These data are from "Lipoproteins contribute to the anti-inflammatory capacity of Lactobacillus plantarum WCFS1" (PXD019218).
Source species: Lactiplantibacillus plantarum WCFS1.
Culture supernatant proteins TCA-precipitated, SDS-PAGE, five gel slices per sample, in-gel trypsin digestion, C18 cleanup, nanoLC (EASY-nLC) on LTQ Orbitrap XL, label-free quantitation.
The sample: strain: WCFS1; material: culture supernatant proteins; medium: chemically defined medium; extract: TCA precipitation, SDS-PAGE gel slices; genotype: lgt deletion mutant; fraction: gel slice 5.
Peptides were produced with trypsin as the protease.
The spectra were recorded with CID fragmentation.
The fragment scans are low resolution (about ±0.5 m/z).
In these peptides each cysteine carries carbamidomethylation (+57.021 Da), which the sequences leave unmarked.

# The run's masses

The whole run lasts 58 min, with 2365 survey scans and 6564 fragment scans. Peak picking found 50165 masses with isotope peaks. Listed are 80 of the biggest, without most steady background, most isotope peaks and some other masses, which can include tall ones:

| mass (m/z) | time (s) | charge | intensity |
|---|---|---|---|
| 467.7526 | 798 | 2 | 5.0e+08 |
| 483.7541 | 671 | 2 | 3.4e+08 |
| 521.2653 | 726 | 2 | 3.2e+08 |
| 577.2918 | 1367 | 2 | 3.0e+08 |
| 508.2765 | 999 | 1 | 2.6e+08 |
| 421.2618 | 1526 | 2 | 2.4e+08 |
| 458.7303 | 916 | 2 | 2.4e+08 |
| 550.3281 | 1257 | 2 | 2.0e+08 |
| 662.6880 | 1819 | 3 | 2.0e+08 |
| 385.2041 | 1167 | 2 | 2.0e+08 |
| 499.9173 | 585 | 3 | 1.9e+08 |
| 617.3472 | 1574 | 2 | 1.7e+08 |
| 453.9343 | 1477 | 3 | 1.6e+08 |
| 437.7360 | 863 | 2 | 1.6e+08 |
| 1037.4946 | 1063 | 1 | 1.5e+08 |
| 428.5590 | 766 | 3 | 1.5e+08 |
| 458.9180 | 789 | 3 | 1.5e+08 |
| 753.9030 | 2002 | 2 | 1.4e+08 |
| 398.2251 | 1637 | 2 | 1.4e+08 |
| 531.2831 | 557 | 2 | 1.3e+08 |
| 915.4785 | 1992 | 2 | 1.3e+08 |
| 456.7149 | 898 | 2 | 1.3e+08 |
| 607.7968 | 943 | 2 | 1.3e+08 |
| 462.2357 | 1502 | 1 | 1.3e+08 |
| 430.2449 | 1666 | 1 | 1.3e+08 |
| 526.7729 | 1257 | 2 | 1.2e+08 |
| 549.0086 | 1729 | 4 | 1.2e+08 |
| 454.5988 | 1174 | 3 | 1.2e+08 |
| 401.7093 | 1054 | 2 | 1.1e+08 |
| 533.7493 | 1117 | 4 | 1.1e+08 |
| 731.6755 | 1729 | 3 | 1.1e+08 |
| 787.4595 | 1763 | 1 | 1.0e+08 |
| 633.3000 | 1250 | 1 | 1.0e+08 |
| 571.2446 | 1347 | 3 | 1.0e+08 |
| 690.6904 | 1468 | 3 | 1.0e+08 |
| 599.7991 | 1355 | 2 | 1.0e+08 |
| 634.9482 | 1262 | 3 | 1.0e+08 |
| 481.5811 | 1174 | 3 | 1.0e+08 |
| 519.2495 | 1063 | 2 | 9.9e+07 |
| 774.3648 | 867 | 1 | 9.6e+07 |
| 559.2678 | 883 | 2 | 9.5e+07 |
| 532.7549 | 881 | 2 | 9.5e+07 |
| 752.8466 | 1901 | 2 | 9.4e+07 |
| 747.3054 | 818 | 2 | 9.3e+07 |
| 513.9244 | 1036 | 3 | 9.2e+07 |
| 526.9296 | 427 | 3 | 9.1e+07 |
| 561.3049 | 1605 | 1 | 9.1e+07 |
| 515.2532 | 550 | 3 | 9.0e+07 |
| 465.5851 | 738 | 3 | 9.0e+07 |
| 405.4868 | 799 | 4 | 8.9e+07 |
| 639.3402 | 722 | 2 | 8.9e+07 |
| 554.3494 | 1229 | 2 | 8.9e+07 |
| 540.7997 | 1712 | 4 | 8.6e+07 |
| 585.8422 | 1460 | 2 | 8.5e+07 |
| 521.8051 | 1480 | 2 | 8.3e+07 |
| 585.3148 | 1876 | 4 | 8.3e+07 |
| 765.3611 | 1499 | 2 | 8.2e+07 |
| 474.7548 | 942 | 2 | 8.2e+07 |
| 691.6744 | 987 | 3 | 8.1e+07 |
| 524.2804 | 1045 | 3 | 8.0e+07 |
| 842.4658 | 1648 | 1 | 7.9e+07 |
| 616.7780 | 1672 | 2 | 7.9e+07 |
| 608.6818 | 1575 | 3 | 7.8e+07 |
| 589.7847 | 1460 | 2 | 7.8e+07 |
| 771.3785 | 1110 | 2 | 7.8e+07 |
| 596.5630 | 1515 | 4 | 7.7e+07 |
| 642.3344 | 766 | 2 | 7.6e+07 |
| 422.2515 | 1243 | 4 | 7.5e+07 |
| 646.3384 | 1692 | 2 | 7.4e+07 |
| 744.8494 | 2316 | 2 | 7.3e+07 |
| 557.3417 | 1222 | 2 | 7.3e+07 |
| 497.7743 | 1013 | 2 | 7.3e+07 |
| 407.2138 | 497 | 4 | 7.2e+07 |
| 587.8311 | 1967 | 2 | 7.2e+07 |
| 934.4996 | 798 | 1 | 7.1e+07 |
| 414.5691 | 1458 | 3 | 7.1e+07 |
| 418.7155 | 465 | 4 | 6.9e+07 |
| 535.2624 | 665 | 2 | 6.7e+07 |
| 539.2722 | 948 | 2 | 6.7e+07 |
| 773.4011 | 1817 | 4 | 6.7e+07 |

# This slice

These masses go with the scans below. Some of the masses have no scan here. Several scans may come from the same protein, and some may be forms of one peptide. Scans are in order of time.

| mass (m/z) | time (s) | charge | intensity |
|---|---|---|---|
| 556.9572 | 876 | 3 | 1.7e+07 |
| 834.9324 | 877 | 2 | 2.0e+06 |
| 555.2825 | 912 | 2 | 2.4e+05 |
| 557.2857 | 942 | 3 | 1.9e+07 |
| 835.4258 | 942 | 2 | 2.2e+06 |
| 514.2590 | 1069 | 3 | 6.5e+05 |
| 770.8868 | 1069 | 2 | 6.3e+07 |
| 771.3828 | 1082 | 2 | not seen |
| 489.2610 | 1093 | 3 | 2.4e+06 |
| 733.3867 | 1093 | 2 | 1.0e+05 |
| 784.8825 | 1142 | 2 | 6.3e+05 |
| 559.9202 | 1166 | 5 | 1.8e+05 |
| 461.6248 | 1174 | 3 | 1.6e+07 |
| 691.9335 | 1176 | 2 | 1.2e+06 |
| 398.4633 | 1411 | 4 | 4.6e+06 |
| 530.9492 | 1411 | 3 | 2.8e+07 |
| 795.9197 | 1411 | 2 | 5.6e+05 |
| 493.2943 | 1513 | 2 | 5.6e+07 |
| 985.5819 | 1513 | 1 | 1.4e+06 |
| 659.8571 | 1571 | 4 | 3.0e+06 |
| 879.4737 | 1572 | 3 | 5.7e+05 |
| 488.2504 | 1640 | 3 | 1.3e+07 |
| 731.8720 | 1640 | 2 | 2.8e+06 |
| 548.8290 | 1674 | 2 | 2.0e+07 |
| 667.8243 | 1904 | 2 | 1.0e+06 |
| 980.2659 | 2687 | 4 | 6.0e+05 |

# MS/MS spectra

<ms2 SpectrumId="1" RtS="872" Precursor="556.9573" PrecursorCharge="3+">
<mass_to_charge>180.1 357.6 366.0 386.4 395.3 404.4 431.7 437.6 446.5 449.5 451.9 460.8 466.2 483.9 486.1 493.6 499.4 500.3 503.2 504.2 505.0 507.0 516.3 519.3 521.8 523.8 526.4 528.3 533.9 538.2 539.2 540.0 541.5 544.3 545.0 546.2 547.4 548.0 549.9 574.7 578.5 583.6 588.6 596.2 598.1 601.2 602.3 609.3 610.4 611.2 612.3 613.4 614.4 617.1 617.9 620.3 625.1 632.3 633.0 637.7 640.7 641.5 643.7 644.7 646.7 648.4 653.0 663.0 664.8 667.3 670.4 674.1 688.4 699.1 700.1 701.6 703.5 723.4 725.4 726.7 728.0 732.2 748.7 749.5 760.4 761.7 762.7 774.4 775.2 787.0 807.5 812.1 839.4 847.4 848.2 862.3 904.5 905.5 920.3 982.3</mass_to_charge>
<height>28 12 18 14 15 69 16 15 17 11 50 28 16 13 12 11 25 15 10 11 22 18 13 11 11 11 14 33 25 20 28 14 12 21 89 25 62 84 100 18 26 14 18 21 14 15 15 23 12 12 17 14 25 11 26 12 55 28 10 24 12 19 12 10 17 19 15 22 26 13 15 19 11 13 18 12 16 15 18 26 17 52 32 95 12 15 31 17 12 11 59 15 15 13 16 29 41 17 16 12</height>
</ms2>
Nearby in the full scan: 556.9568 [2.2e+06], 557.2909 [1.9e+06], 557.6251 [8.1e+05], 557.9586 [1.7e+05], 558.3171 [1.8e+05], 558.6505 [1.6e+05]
Peak annotations:
* 404.4 = b7^2
* 451.9 = b8-H2O^2
* 460.8 = b8^2
* 578.5 = y6
* 688.4 = b6-H2O
* 749.5 = y8
* 807.5 = b7
Possible identities: {"KSYVNNTLGNGSTVSK": "90%"}

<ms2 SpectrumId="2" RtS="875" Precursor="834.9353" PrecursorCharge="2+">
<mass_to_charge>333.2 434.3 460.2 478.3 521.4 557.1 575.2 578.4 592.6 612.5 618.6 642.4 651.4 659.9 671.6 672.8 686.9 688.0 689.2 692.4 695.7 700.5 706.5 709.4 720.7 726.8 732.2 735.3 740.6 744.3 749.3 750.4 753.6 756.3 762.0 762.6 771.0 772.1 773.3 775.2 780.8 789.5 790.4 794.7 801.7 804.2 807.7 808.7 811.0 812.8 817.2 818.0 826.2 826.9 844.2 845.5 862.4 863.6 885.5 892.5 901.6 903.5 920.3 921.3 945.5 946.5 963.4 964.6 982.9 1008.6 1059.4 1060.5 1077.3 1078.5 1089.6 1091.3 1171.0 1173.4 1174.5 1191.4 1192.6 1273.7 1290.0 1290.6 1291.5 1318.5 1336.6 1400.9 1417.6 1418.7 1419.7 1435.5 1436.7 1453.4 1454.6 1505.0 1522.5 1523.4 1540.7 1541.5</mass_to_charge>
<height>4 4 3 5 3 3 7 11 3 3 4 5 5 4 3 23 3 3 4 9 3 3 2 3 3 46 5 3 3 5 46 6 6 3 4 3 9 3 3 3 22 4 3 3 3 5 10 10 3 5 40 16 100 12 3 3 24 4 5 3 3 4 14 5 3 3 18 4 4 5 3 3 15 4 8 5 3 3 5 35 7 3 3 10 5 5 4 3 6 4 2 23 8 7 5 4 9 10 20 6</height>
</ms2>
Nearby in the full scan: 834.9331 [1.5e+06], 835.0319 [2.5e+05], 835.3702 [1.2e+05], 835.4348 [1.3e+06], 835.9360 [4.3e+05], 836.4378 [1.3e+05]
Peak annotations:
* 333.2 = y3
* 434.3 = y4
* 460.2 = b4-H2O
* 478.3 = b4
* 521.4 = y5
* 575.2 = b5-NH3
* 578.4 = y6
* 689.2 = b6-NH3
* 692.4 = y7
* 706.5 = b6
* 749.3 = y8
* 750.4 = y8 13C
* 771.0 = y15^2
* 826.2 = precursor-H2O^2
* 826.9 = precursor-NH3^2
* 862.4 = y9
* 920.3 = b8
* 921.3 = b8 13C
* 945.5 = y10-H2O
* 963.4 = y10
* 1059.4 = y11-H2O
* 1060.5 = y11-NH3
* 1077.3 = y11
* 1078.5 = y11 13C
* 1173.4 = y12-H2O
* 1174.5 = y12-NH3
* 1191.4 = y12
* 1290.6 = y13
* 1291.5 = y13 13C
* 1318.5 = b13-H2O
* 1336.6 = b13
* 1417.6 = b14-H2O
* 1435.5 = b14
* 1436.7 = b14 13C
* 1522.5 = b15
* 1540.7 = y15
* 1541.5 = y15 13C
Possible identities: {"KSYVNNTLGNGSTVSK": "99%"}

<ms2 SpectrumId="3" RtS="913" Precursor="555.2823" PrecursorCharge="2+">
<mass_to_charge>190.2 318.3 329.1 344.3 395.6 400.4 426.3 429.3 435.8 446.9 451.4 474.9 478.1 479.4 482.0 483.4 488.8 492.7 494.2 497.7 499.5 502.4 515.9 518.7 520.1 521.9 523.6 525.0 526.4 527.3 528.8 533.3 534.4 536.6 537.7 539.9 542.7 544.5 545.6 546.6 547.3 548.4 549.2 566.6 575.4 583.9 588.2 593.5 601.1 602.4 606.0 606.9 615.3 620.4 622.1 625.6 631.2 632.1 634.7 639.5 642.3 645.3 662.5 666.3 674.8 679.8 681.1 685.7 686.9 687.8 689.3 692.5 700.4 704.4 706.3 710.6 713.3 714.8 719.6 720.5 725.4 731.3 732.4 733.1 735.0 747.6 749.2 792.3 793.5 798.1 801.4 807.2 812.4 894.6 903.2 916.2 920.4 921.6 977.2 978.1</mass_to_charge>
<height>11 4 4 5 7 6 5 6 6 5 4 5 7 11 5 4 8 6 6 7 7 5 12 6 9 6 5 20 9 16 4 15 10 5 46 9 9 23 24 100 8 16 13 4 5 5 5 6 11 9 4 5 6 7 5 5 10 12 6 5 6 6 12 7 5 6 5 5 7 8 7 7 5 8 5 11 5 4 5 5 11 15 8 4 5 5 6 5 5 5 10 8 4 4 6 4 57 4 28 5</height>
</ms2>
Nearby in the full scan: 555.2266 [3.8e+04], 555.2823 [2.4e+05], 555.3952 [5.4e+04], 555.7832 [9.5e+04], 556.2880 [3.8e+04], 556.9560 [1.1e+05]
Relative to scan 2, this peptide measures about 559.31 Da lighter. Recurring here: that scan's b4, b6 and b8. Shifted by that mass: scan 2's y8 to 190.2 (y2 here), y12 to 632.1 (y6 here), y13 to 731.3 (y7 here).
Peak annotations:
* 190.2 = y2
* 478.1 = b4
* 546.6 = precursor-H2O^2
* 632.1 = y6
* 689.3 = b6-NH3
* 706.3 = b6
* 713.3 = y7-H2O
* 731.3 = y7
* 732.4 = y7 13C
* 807.2 = b7
* 920.4 = b8
* 977.2 = b9
* 978.1 = b9 13C
Possible identities: {"KSYVNNTLGN": "99%"}

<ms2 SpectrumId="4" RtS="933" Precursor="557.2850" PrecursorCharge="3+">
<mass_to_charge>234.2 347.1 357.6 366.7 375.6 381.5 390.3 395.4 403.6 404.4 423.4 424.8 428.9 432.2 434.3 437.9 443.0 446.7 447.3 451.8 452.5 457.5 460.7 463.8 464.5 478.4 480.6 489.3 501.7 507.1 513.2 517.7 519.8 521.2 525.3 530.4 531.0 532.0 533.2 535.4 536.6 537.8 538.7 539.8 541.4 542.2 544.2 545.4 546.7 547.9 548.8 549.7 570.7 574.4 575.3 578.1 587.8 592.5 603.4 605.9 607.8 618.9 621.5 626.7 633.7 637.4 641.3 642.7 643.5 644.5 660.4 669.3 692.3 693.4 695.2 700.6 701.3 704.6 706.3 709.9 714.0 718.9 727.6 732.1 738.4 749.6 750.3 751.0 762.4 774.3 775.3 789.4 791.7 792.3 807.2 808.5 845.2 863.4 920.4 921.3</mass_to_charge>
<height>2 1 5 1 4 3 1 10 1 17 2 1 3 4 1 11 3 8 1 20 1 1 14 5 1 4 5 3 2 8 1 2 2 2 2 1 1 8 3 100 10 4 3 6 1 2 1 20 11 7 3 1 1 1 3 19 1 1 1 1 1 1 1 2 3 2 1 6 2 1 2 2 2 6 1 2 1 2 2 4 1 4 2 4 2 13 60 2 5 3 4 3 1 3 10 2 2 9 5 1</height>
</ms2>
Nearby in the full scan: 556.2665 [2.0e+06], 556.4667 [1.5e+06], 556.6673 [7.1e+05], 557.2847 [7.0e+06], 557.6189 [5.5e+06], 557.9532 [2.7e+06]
Against scan 1, the neutral mass is about 0.98 Da heavier. Shared peaks include scan 1's b7, b7^2, b8^2 and y6.
Peak annotations:
* 375.6 = y8^2
* 404.4 = b7^2
* 432.2 = y9^2
* 451.8 = b8-H2O^2
* 460.7 = b8^2
* 489.3 = b9^2
* 539.8 = y11^2
* 546.7 = b10^2
* 578.1 = y6
* 693.4 = y7
* 750.3 = y8
* 789.4 = b7-H2O
* 807.2 = b7
* 863.4 = y9
* 920.4 = b8
* 921.3 = b8 13C
Possible identities: {"KSYVNNTLGN[Deamidated]GSTVSK": "99%"}

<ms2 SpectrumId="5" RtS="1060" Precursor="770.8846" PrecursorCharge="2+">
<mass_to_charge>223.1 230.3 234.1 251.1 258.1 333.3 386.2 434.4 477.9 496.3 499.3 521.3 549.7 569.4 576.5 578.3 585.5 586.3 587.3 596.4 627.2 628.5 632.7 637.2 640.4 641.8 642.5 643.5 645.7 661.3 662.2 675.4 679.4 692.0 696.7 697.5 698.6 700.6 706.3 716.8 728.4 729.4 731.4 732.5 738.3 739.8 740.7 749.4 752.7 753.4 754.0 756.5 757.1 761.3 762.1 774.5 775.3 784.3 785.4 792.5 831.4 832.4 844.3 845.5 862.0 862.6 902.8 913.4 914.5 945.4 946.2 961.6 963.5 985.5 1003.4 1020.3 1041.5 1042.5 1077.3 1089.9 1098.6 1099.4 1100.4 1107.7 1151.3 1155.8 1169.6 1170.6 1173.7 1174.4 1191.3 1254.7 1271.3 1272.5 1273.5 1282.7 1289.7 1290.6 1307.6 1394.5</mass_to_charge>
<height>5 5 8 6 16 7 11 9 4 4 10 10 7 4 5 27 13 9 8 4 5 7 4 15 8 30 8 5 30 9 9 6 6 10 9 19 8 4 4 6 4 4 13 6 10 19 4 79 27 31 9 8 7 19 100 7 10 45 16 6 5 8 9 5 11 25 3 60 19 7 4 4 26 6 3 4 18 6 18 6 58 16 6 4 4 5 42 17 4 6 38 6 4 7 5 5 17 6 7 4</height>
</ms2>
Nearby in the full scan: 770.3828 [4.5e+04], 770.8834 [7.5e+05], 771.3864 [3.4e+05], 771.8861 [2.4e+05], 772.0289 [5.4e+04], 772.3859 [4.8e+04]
Compared with scan 2, this peptide measures about 128.10 Da lighter. Recurring here: scan 2's y3, y4, y5 and y8. Moved by the same mass: that scan's b8 to 792.5 (b7 here), b14 to 1307.6 (b13 here), b15 to 1394.5 (b14 here).
Peak annotations:
* 223.1 = a2
* 234.1 = y2
* 251.1 = b2
* 333.3 = y3
* 434.4 = y4
* 521.3 = y5
* 578.3 = b5 or y6
* 596.4 = y12^2
* 661.3 = b6-H2O
* 675.4 = y7-NH3
* 679.4 = b6
* 731.4 = y8-H2O
* 732.5 = y8-H2O 13C
* 749.4 = y8
* 762.1 = precursor-H2O^2
* 775.3 = b7-NH3
* 792.5 = b7
* 831.4 = b8-H2O
* 832.4 = b8-NH3
* 963.5 = y10 or b9
* 1003.4 = b10-NH3
* 1289.7 = b13-H2O
* 1307.6 = b13
* 1394.5 = b14
Possible identities: {"SYVNNTLGNGSTVSK": "99%"}

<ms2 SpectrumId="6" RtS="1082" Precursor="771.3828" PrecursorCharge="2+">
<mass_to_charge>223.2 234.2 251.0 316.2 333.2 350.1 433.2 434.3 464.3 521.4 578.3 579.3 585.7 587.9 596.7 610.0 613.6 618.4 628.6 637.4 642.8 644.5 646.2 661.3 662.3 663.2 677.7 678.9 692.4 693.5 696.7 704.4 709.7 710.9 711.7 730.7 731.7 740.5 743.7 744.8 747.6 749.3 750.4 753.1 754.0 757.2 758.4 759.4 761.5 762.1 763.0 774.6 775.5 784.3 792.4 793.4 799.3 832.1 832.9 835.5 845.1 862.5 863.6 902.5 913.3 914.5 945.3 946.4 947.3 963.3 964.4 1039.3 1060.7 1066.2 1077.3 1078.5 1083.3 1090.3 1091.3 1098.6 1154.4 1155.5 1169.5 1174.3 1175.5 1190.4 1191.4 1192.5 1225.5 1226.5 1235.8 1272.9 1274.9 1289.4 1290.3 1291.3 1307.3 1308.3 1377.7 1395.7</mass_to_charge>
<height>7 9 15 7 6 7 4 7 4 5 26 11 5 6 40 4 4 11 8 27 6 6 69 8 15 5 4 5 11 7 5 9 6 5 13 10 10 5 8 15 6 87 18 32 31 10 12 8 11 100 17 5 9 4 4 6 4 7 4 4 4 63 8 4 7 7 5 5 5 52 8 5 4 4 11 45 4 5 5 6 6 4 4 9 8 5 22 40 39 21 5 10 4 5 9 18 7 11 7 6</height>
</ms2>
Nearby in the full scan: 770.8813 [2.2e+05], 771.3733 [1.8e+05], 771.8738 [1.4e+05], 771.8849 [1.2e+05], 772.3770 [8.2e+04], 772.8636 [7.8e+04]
Relative to scan 5, this peptide measures about 1.00 Da heavier. Shared peaks include scan 5's b2, y2, y3, y4, y5, y8 and y12^2.
Peak annotations:
* 223.2 = a2
* 234.2 = y2
* 251.0 = b2
* 316.2 = y3-NH3
* 333.2 = y3
* 350.1 = b3
* 434.3 = y4
* 464.3 = b4
* 521.4 = y5
* 578.3 = y6
* 596.7 = y12^2
* 637.4 = y13-H2O^2
* 646.2 = y13^2
* 662.3 = b6-H2O
* 692.4 = y7
* 693.5 = y7 13C
* 749.3 = y8
* 750.4 = y8 13C
* 762.1 = precursor-H2O^2
* 793.4 = b7
* 862.5 = y9
* 863.6 = y9 13C
* 947.3 = b9-NH3
* 963.3 = y10
* 1078.5 = y11
* 1091.3 = b11-NH3
* 1191.4 = b12-H2O
* 1192.5 = y12
* 1395.7 = b14
Possible identities: {"SYVNN[Deamidated]TLGNGSTVSK": "95%"}

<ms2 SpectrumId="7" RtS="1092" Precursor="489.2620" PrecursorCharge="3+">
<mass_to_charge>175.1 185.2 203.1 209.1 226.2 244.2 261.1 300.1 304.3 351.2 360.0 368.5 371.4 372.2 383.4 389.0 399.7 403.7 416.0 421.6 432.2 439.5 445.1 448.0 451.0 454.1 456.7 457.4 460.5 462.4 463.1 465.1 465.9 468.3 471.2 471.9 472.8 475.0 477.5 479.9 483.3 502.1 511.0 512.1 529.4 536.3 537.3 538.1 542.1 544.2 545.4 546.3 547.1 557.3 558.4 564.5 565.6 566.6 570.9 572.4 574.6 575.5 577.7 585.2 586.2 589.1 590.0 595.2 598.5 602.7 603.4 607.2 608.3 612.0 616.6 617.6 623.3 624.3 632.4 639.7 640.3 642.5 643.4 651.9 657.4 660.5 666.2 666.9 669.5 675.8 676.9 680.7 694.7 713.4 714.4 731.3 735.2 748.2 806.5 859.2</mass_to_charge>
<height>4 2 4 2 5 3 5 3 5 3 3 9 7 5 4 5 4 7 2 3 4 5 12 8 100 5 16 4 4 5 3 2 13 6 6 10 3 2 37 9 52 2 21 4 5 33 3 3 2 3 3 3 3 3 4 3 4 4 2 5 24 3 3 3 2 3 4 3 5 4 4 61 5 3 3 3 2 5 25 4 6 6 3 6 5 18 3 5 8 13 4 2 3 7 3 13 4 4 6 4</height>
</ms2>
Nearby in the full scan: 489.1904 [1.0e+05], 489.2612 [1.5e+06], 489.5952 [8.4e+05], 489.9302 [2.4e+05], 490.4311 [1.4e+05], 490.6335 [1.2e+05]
Peak annotations:
* 175.1 = a2
* 203.1 = b2
* 261.1 = y2
* 368.5 = y6^2
* 451.0 = y12^3
* 465.9 = b9^2
* 483.3 = precursor-H2O^3
* 511.0 = y9^2
* 536.3 = y4
* 537.3 = y4 13C
* 574.6 = y10^2
* 607.2 = y5
* 608.3 = y5 13C
* 632.4 = y11^2
* 660.5 = b12^2
* 675.8 = y12^2
* 731.3 = b7
* 806.5 = y7
Possible identities: {"DSDKTLAKAFQNK": "99%"}

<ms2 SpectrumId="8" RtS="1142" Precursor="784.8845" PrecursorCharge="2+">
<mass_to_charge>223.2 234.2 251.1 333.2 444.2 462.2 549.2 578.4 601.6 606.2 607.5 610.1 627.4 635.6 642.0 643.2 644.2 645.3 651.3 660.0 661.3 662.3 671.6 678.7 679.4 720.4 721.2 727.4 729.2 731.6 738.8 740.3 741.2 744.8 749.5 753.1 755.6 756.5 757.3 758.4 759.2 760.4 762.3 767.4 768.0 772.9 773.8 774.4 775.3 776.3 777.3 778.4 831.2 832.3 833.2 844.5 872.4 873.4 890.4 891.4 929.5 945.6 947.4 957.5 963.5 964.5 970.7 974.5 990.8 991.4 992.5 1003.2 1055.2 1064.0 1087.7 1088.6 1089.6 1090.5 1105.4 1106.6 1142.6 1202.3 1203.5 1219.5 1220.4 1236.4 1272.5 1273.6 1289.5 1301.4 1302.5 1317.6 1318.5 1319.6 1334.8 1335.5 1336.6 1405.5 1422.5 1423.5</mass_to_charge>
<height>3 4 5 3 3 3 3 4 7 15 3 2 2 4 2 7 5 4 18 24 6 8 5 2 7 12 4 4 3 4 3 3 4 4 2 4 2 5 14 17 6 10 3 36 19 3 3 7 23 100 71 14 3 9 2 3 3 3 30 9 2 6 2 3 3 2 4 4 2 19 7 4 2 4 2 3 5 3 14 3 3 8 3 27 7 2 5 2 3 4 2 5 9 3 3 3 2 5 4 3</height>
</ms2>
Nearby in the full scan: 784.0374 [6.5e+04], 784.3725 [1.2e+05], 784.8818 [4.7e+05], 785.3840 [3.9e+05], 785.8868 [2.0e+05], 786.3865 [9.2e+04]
Compared with scan 5, this peptide measures about 28.00 Da heavier. The peaks in common include scan 5's b2, y2 and y3. Moved by the same mass: scan 5's b13 to 1335.5, y4 to 462.2, y5 to 549.2, y8 to 777.3.
Peak annotations:
* 234.2 = y2
* 251.1 = b2
* 333.2 = y3
* 444.2 = y4-H2O
* 462.2 = y4
* 549.2 = y5
* 606.2 = y6
* 660.0 = y13^2
* 662.3 = b6-NH3
* 720.4 = y7
* 721.2 = y7 13C
* 760.4 = y8-NH3
* 775.3 = b7-NH3
* 776.3 = precursor-H2O^2
* 777.3 = y8
* 778.4 = y8 13C
* 832.3 = b8-NH3
* 833.2 = b8-NH3 13C
* 872.4 = y9-H2O
* 873.4 = y9-NH3
* 890.4 = y9
* 891.4 = y9 13C
* 963.5 = b9
* 974.5 = y10-NH3
* 991.4 = y10
* 992.5 = y10 13C
* 1105.4 = y11
* 1219.5 = y12 or b12-NH3
* 1236.4 = b12
* 1318.5 = y13
* 1319.6 = y13 13C
* 1335.5 = b13
* 1336.6 = b13 13C
* 1405.5 = b14-NH3
Possible identities: {"SYVNNTLGNGST[Formyl]VSK": "85%"}

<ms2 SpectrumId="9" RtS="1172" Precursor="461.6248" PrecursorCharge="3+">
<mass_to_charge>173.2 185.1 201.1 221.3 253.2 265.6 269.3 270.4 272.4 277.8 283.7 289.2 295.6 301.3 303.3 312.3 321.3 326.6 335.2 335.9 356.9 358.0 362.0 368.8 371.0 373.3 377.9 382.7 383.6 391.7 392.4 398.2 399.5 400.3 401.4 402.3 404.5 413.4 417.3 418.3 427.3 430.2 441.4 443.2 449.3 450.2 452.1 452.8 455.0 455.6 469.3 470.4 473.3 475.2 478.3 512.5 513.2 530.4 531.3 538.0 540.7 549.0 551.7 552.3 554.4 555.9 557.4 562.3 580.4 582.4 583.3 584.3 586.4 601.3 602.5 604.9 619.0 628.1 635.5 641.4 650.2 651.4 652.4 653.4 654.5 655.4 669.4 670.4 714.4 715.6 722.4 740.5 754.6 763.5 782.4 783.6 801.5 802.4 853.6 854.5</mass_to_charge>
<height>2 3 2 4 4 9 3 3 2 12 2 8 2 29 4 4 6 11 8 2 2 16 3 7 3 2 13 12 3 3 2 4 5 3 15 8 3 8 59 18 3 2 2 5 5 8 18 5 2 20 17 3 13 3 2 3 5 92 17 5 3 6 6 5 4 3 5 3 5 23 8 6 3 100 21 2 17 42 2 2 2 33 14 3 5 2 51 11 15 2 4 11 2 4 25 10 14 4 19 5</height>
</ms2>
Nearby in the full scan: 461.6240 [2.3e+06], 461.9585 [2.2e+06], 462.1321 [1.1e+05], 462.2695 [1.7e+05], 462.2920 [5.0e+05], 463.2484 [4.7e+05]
Peak annotations:
* 253.2 = b2-NH3
* 265.6 = y4^2
* 301.3 = y5^2
* 358.0 = y6^2
* 382.7 = b7-H2O^2
* 398.2 = b3
* 401.4 = y7^2
* 417.3 = y3
* 418.3 = y3 13C
* 455.6 = precursor-H2O^3
* 469.3 = b4
* 470.4 = b4 13C
* 530.4 = y4
* 531.3 = y4 13C
* 557.4 = y10^2
* 582.4 = b5
* 583.3 = b5 13C
* 601.3 = y5
* 619.0 = b11^2
* 651.4 = b6-H2O
* 652.4 = b6-H2O 13C
* 669.4 = b6
* 670.4 = b6 13C
* 714.4 = y6
* 782.4 = b7
* 783.6 = b7 13C
* 801.5 = y7
* 802.4 = y7 13C
* 853.6 = b8
* 854.5 = b8 13C
Possible identities: {"IRQALSLAINRK": "99%"}

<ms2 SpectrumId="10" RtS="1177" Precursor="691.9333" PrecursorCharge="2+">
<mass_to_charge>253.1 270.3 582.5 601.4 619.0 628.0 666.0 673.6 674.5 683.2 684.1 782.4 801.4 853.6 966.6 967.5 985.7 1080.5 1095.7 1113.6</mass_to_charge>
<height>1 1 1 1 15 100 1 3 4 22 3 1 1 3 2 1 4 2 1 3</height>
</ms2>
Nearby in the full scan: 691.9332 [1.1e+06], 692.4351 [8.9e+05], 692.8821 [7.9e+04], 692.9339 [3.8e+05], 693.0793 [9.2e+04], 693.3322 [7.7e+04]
Same neutral mass as scan 9, at another charge and at about the same time. The peaks in common include scan 9's b5, b7, b8, b11^2 and y5.
Peak annotations:
* 253.1 = b2-NH3
* 582.5 = b5
* 601.4 = y5
* 619.0 = b11^2
* 683.2 = precursor-H2O^2
* 782.4 = b7
* 853.6 = b8
* 966.6 = b9
* 985.7 = y9
* 1095.7 = y10-H2O
* 1113.6 = y10
Possible identities: {"IRQALSLAINRK": "99%"}

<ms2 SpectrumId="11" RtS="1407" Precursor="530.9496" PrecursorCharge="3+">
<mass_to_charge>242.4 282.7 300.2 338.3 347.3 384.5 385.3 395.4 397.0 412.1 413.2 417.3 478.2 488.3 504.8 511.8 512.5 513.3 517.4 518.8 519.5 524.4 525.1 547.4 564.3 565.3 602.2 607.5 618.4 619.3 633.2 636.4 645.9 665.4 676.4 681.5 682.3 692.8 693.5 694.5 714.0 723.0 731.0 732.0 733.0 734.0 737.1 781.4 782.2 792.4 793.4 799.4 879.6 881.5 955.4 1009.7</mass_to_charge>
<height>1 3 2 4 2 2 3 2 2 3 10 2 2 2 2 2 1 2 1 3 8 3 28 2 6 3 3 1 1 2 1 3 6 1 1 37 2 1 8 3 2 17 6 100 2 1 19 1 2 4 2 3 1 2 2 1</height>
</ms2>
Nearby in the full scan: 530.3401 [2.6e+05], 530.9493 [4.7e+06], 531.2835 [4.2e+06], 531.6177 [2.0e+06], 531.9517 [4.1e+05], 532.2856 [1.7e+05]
Peak annotations:
* 282.7 = y4^2
* 417.3 = y3
* 525.1 = precursor-H2O^3
* 564.3 = y4
* 565.3 = y4 13C
* 636.4 = b6
* 645.9 = y10^2
* 681.5 = y11^2
* 693.5 = y5
* 694.5 = y5 13C
* 714.0 = b12-H2O^2
* 723.0 = b12^2 or y12-H2O^2
* 732.0 = y12^2
* 792.4 = y6
* 793.4 = y6 13C
* 799.4 = b7
Possible identities: {"KTASTFYVEFNRK": "99%"}

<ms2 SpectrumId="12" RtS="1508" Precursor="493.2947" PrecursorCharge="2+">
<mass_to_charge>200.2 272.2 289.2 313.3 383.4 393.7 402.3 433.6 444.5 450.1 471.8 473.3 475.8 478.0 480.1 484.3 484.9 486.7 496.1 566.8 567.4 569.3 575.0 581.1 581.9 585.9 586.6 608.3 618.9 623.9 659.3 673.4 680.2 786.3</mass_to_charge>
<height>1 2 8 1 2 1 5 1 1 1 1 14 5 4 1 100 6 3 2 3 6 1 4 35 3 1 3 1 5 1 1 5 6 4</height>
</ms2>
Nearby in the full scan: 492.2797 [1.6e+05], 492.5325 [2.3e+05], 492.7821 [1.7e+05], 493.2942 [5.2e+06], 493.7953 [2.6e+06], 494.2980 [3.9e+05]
Peak annotations:
* 289.2 = y2
* 402.3 = y3
* 473.3 = y4
* 484.3 = precursor-H2O^2
* 567.4 = b6-NH3
* 673.4 = y6
Possible identities: {"QALSLAINR": "99%"}

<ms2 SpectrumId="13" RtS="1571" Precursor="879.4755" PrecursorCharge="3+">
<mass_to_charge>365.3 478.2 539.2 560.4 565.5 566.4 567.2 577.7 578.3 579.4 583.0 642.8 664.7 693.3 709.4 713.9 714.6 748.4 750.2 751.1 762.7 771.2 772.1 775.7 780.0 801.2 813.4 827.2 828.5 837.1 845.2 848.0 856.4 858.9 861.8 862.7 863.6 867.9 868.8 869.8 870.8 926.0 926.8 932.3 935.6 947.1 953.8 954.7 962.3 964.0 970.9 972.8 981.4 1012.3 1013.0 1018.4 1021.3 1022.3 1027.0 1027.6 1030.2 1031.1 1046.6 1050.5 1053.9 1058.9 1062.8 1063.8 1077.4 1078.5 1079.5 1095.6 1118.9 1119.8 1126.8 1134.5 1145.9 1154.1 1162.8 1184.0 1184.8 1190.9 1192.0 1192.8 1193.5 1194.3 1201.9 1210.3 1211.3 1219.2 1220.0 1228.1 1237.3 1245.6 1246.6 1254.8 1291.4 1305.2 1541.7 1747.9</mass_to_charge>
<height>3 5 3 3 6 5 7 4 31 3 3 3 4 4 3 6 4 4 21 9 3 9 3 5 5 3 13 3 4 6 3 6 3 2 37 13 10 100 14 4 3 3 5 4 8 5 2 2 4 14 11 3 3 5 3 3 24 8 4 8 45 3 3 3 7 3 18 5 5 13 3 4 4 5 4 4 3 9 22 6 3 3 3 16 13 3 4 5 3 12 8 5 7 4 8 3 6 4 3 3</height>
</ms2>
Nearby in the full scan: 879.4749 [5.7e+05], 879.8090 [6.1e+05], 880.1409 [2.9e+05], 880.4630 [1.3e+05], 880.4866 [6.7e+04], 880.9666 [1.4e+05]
Relative to scan 4, the neutral mass is about 966.57 Da heavier. Recurring here: scan 4's y6, y7 and y8. Shifted by that mass, divided by the ion's charge: that scan's b10^2 to 1030.2 (b19^2 here).
Peak annotations:
* 578.3 = y6
* 579.4 = y6 13C
* 693.3 = y7
* 750.2 = y8
* 751.1 = y8 13C
* 771.2 = b14-H2O^2 or y15^2
* 780.0 = b14^2
* 813.4 = y23^3
* 964.0 = b18-NH3^2 or b18-H2O^2
* 970.9 = y18^2
* 1027.0 = y19^2
* 1030.2 = b19^2
* 1062.8 = y20^2
* 1078.5 = y11
* 1079.5 = y11 13C
* 1095.6 = b10
* 1154.1 = y22-NH3^2 or y22-H2O^2
* 1162.8 = y22^2
* 1193.5 = b23-H2O^2 or b23-NH3^2
* 1219.2 = y23^2
* 1254.8 = y24^2
* 1541.7 = y15
Possible identities: {"QALSLAINRKSYVNNTLGN[Deamidated]GSTVSK": "99%"}

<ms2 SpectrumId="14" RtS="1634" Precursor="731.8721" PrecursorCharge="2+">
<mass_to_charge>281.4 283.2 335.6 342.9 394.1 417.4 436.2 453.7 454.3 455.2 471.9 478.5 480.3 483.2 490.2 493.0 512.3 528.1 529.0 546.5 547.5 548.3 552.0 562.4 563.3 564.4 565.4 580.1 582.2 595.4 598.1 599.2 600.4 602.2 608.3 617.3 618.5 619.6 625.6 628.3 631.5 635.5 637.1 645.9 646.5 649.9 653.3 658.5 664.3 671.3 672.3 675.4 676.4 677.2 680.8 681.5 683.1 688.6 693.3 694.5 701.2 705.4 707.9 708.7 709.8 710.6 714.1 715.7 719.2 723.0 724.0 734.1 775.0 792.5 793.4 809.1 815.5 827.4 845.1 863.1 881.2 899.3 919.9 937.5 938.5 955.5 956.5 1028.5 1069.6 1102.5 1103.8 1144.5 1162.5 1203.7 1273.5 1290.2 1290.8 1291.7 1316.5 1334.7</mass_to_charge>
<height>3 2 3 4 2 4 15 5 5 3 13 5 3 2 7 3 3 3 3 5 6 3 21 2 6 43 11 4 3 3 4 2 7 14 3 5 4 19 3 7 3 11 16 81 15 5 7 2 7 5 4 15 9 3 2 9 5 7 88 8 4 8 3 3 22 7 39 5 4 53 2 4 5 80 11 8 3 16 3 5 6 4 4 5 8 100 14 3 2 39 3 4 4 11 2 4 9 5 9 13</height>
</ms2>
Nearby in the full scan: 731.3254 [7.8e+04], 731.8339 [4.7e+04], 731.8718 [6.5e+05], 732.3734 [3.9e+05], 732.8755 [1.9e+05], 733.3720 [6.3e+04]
Compared with scan 11, this peptide measures about 128.10 Da lighter. Shared peaks include scan 11's y3, y4, y5, y6, y10^2 and y11^2. Shifted by that mass: that scan's b7 to 671.3 (b6 here).
Peak annotations:
* 417.4 = y3
* 480.3 = a5
* 490.2 = b5-H2O
* 552.0 = y8^2
* 564.4 = y4
* 565.4 = y4 13C
* 602.2 = y9^2
* 637.1 = y10-H2O^2
* 645.9 = y10^2
* 653.3 = b6-H2O
* 671.3 = b6
* 675.4 = y5-H2O
* 676.4 = y5-H2O 13C
* 681.5 = y11^2
* 693.3 = y5
* 723.0 = precursor-H2O^2
* 792.5 = y6
* 793.4 = y6 13C
* 899.3 = b8
* 937.5 = y7-H2O
* 938.5 = y7-NH3
* 955.5 = y7
* 956.5 = y7 13C
* 1028.5 = b9-H2O
* 1102.5 = y8
* 1203.7 = y9
* 1290.8 = y10
* 1291.7 = y10 13C
* 1316.5 = b11
Possible identities: {"TASTFYVEFNRK": "99%"}

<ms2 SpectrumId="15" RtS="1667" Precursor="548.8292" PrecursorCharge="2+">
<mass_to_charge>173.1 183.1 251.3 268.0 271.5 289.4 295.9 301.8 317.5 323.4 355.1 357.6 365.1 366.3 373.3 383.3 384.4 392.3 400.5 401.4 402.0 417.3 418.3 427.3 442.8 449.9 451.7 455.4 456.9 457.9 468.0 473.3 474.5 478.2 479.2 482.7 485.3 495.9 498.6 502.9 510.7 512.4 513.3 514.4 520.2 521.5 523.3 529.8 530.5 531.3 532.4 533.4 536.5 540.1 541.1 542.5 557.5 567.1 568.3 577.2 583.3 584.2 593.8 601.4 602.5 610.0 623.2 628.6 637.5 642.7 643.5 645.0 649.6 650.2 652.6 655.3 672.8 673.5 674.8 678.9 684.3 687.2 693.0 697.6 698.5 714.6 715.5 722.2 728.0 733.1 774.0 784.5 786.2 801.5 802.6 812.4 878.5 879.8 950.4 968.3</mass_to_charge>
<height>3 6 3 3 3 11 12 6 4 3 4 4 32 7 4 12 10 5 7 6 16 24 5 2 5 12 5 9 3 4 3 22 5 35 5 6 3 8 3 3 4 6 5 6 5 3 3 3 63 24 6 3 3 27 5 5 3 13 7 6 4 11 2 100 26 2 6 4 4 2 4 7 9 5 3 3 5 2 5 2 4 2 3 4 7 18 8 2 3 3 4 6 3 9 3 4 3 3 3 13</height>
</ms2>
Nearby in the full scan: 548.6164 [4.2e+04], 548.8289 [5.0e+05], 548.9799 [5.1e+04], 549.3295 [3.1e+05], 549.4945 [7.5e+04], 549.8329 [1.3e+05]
Against scan 9, this peptide measures about 286.21 Da lighter. The peaks in common include that scan's y3, y4, y5, y6 and y7. Shifted by that mass: scan 9's b4 to 183.1 (b2 here), b6 to 383.3 (b4 here).
Peak annotations:
* 183.1 = b2
* 365.1 = b4-H2O
* 383.3 = b4
* 417.3 = y3
* 418.3 = y3 13C
* 478.2 = b5-H2O
* 530.5 = y4
* 540.1 = precursor-H2O^2
* 601.4 = y5
* 602.5 = y5 13C
* 714.6 = y6
* 715.5 = y6 13C
* 801.5 = y7
* 802.6 = y7 13C
Possible identities: {"[Gln->pyro-Glu]-QALSLAINRK": "99%"}

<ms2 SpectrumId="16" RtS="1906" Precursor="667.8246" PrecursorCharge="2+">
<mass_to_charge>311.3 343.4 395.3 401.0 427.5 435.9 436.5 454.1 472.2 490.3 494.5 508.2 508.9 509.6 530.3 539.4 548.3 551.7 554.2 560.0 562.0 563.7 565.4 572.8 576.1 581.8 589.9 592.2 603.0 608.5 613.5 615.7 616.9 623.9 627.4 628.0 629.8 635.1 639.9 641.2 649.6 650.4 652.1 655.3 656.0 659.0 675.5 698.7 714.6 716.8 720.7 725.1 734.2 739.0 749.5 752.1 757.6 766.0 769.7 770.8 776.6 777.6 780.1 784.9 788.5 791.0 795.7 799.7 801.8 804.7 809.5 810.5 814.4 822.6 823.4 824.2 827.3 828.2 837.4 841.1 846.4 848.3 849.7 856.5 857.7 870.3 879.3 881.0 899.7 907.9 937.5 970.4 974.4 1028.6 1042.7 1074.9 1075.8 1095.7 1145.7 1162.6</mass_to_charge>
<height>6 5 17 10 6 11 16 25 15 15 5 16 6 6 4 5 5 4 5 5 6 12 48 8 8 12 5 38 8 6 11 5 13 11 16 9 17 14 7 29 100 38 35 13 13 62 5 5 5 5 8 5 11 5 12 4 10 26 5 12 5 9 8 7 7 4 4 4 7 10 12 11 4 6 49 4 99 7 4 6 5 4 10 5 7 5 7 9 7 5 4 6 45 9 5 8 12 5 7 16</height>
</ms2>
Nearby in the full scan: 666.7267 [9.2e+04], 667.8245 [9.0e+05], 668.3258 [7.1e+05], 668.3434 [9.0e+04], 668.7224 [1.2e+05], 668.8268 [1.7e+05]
Compared with scan 14, this peptide measures about 128.10 Da lighter. Moved by the same mass, divided by the ion's charge: scan 14's y5 to 565.4 (y4 here), y7 to 827.3 (y6 here), y8 to 974.4 (y7 here), y10 to 1162.6 (y9 here), y10^2 to 581.8 (y9^2 here).
Peak annotations:
* 490.3 = b5-H2O
* 508.2 = b5
* 548.3 = y4-NH3
* 565.4 = y4
* 581.8 = y9^2
* 659.0 = precursor-H2O^2
* 827.3 = y6
* 828.2 = y6 13C
* 974.4 = y7
* 1162.6 = y9
Possible identities: {"TASTFYVEFNR": "99%"}

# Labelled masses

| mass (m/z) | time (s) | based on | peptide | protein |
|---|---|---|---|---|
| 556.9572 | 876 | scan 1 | KSYVNNTLGNGSTVSK | oppA |
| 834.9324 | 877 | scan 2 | KSYVNNTLGNGSTVSK | oppA |
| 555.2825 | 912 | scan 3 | KSYVNNTLGN | oppA |
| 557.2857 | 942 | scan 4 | KSYVNNTLGN[Deamidated]GSTVSK | oppA |
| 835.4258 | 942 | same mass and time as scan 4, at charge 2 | KSYVNNTLGN[Deamidated]GSTVSK | oppA |
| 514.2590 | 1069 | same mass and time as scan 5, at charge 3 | SYVNNTLGNGSTVSK | oppA |
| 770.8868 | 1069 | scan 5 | SYVNNTLGNGSTVSK | oppA |
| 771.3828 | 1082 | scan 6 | SYVNN[Deamidated]TLGNGSTVSK | oppA |
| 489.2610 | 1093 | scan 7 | DSDKTLAKAFQNK | oppA |
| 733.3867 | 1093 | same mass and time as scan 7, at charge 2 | DSDKTLAKAFQNK | oppA |
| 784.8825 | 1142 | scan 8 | SYVNNTLGNGST[Formyl]VSK | oppA |
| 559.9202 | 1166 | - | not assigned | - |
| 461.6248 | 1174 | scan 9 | IRQALSLAINRK | oppA |
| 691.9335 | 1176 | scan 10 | IRQALSLAINRK | oppA |
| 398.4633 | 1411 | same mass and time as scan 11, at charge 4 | KTASTFYVEFNRK | oppA |
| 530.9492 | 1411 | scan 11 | KTASTFYVEFNRK | oppA |
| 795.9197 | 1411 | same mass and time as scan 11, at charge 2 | KTASTFYVEFNRK | oppA |
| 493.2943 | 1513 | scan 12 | QALSLAINR | oppA |
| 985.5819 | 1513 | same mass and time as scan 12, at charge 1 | QALSLAINR | oppA |
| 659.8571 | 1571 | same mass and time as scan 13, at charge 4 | QALSLAINRKSYVNNTLGN[Deamidated]GSTVSK | oppA |
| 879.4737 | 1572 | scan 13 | QALSLAINRKSYVNNTLGN[Deamidated]GSTVSK | oppA |
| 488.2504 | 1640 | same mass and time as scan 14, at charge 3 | TASTFYVEFNRK | oppA |
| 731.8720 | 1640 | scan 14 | TASTFYVEFNRK | oppA |
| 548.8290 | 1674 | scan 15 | [Gln->pyro-Glu]-QALSLAINRK | oppA |
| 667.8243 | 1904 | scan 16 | TASTFYVEFNR | oppA |
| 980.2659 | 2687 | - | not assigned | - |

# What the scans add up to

- Scans 1, 2, 3, 4, 5, 6, 7, 8, 9, 10, 11, 12, 13, 14, 15 and 16: 11 peptides of Oligopeptide ABC transporter, substrate binding protein (oppA, F9UN51). These scans cover residues 286-311 and 313-339 of its 547 residues.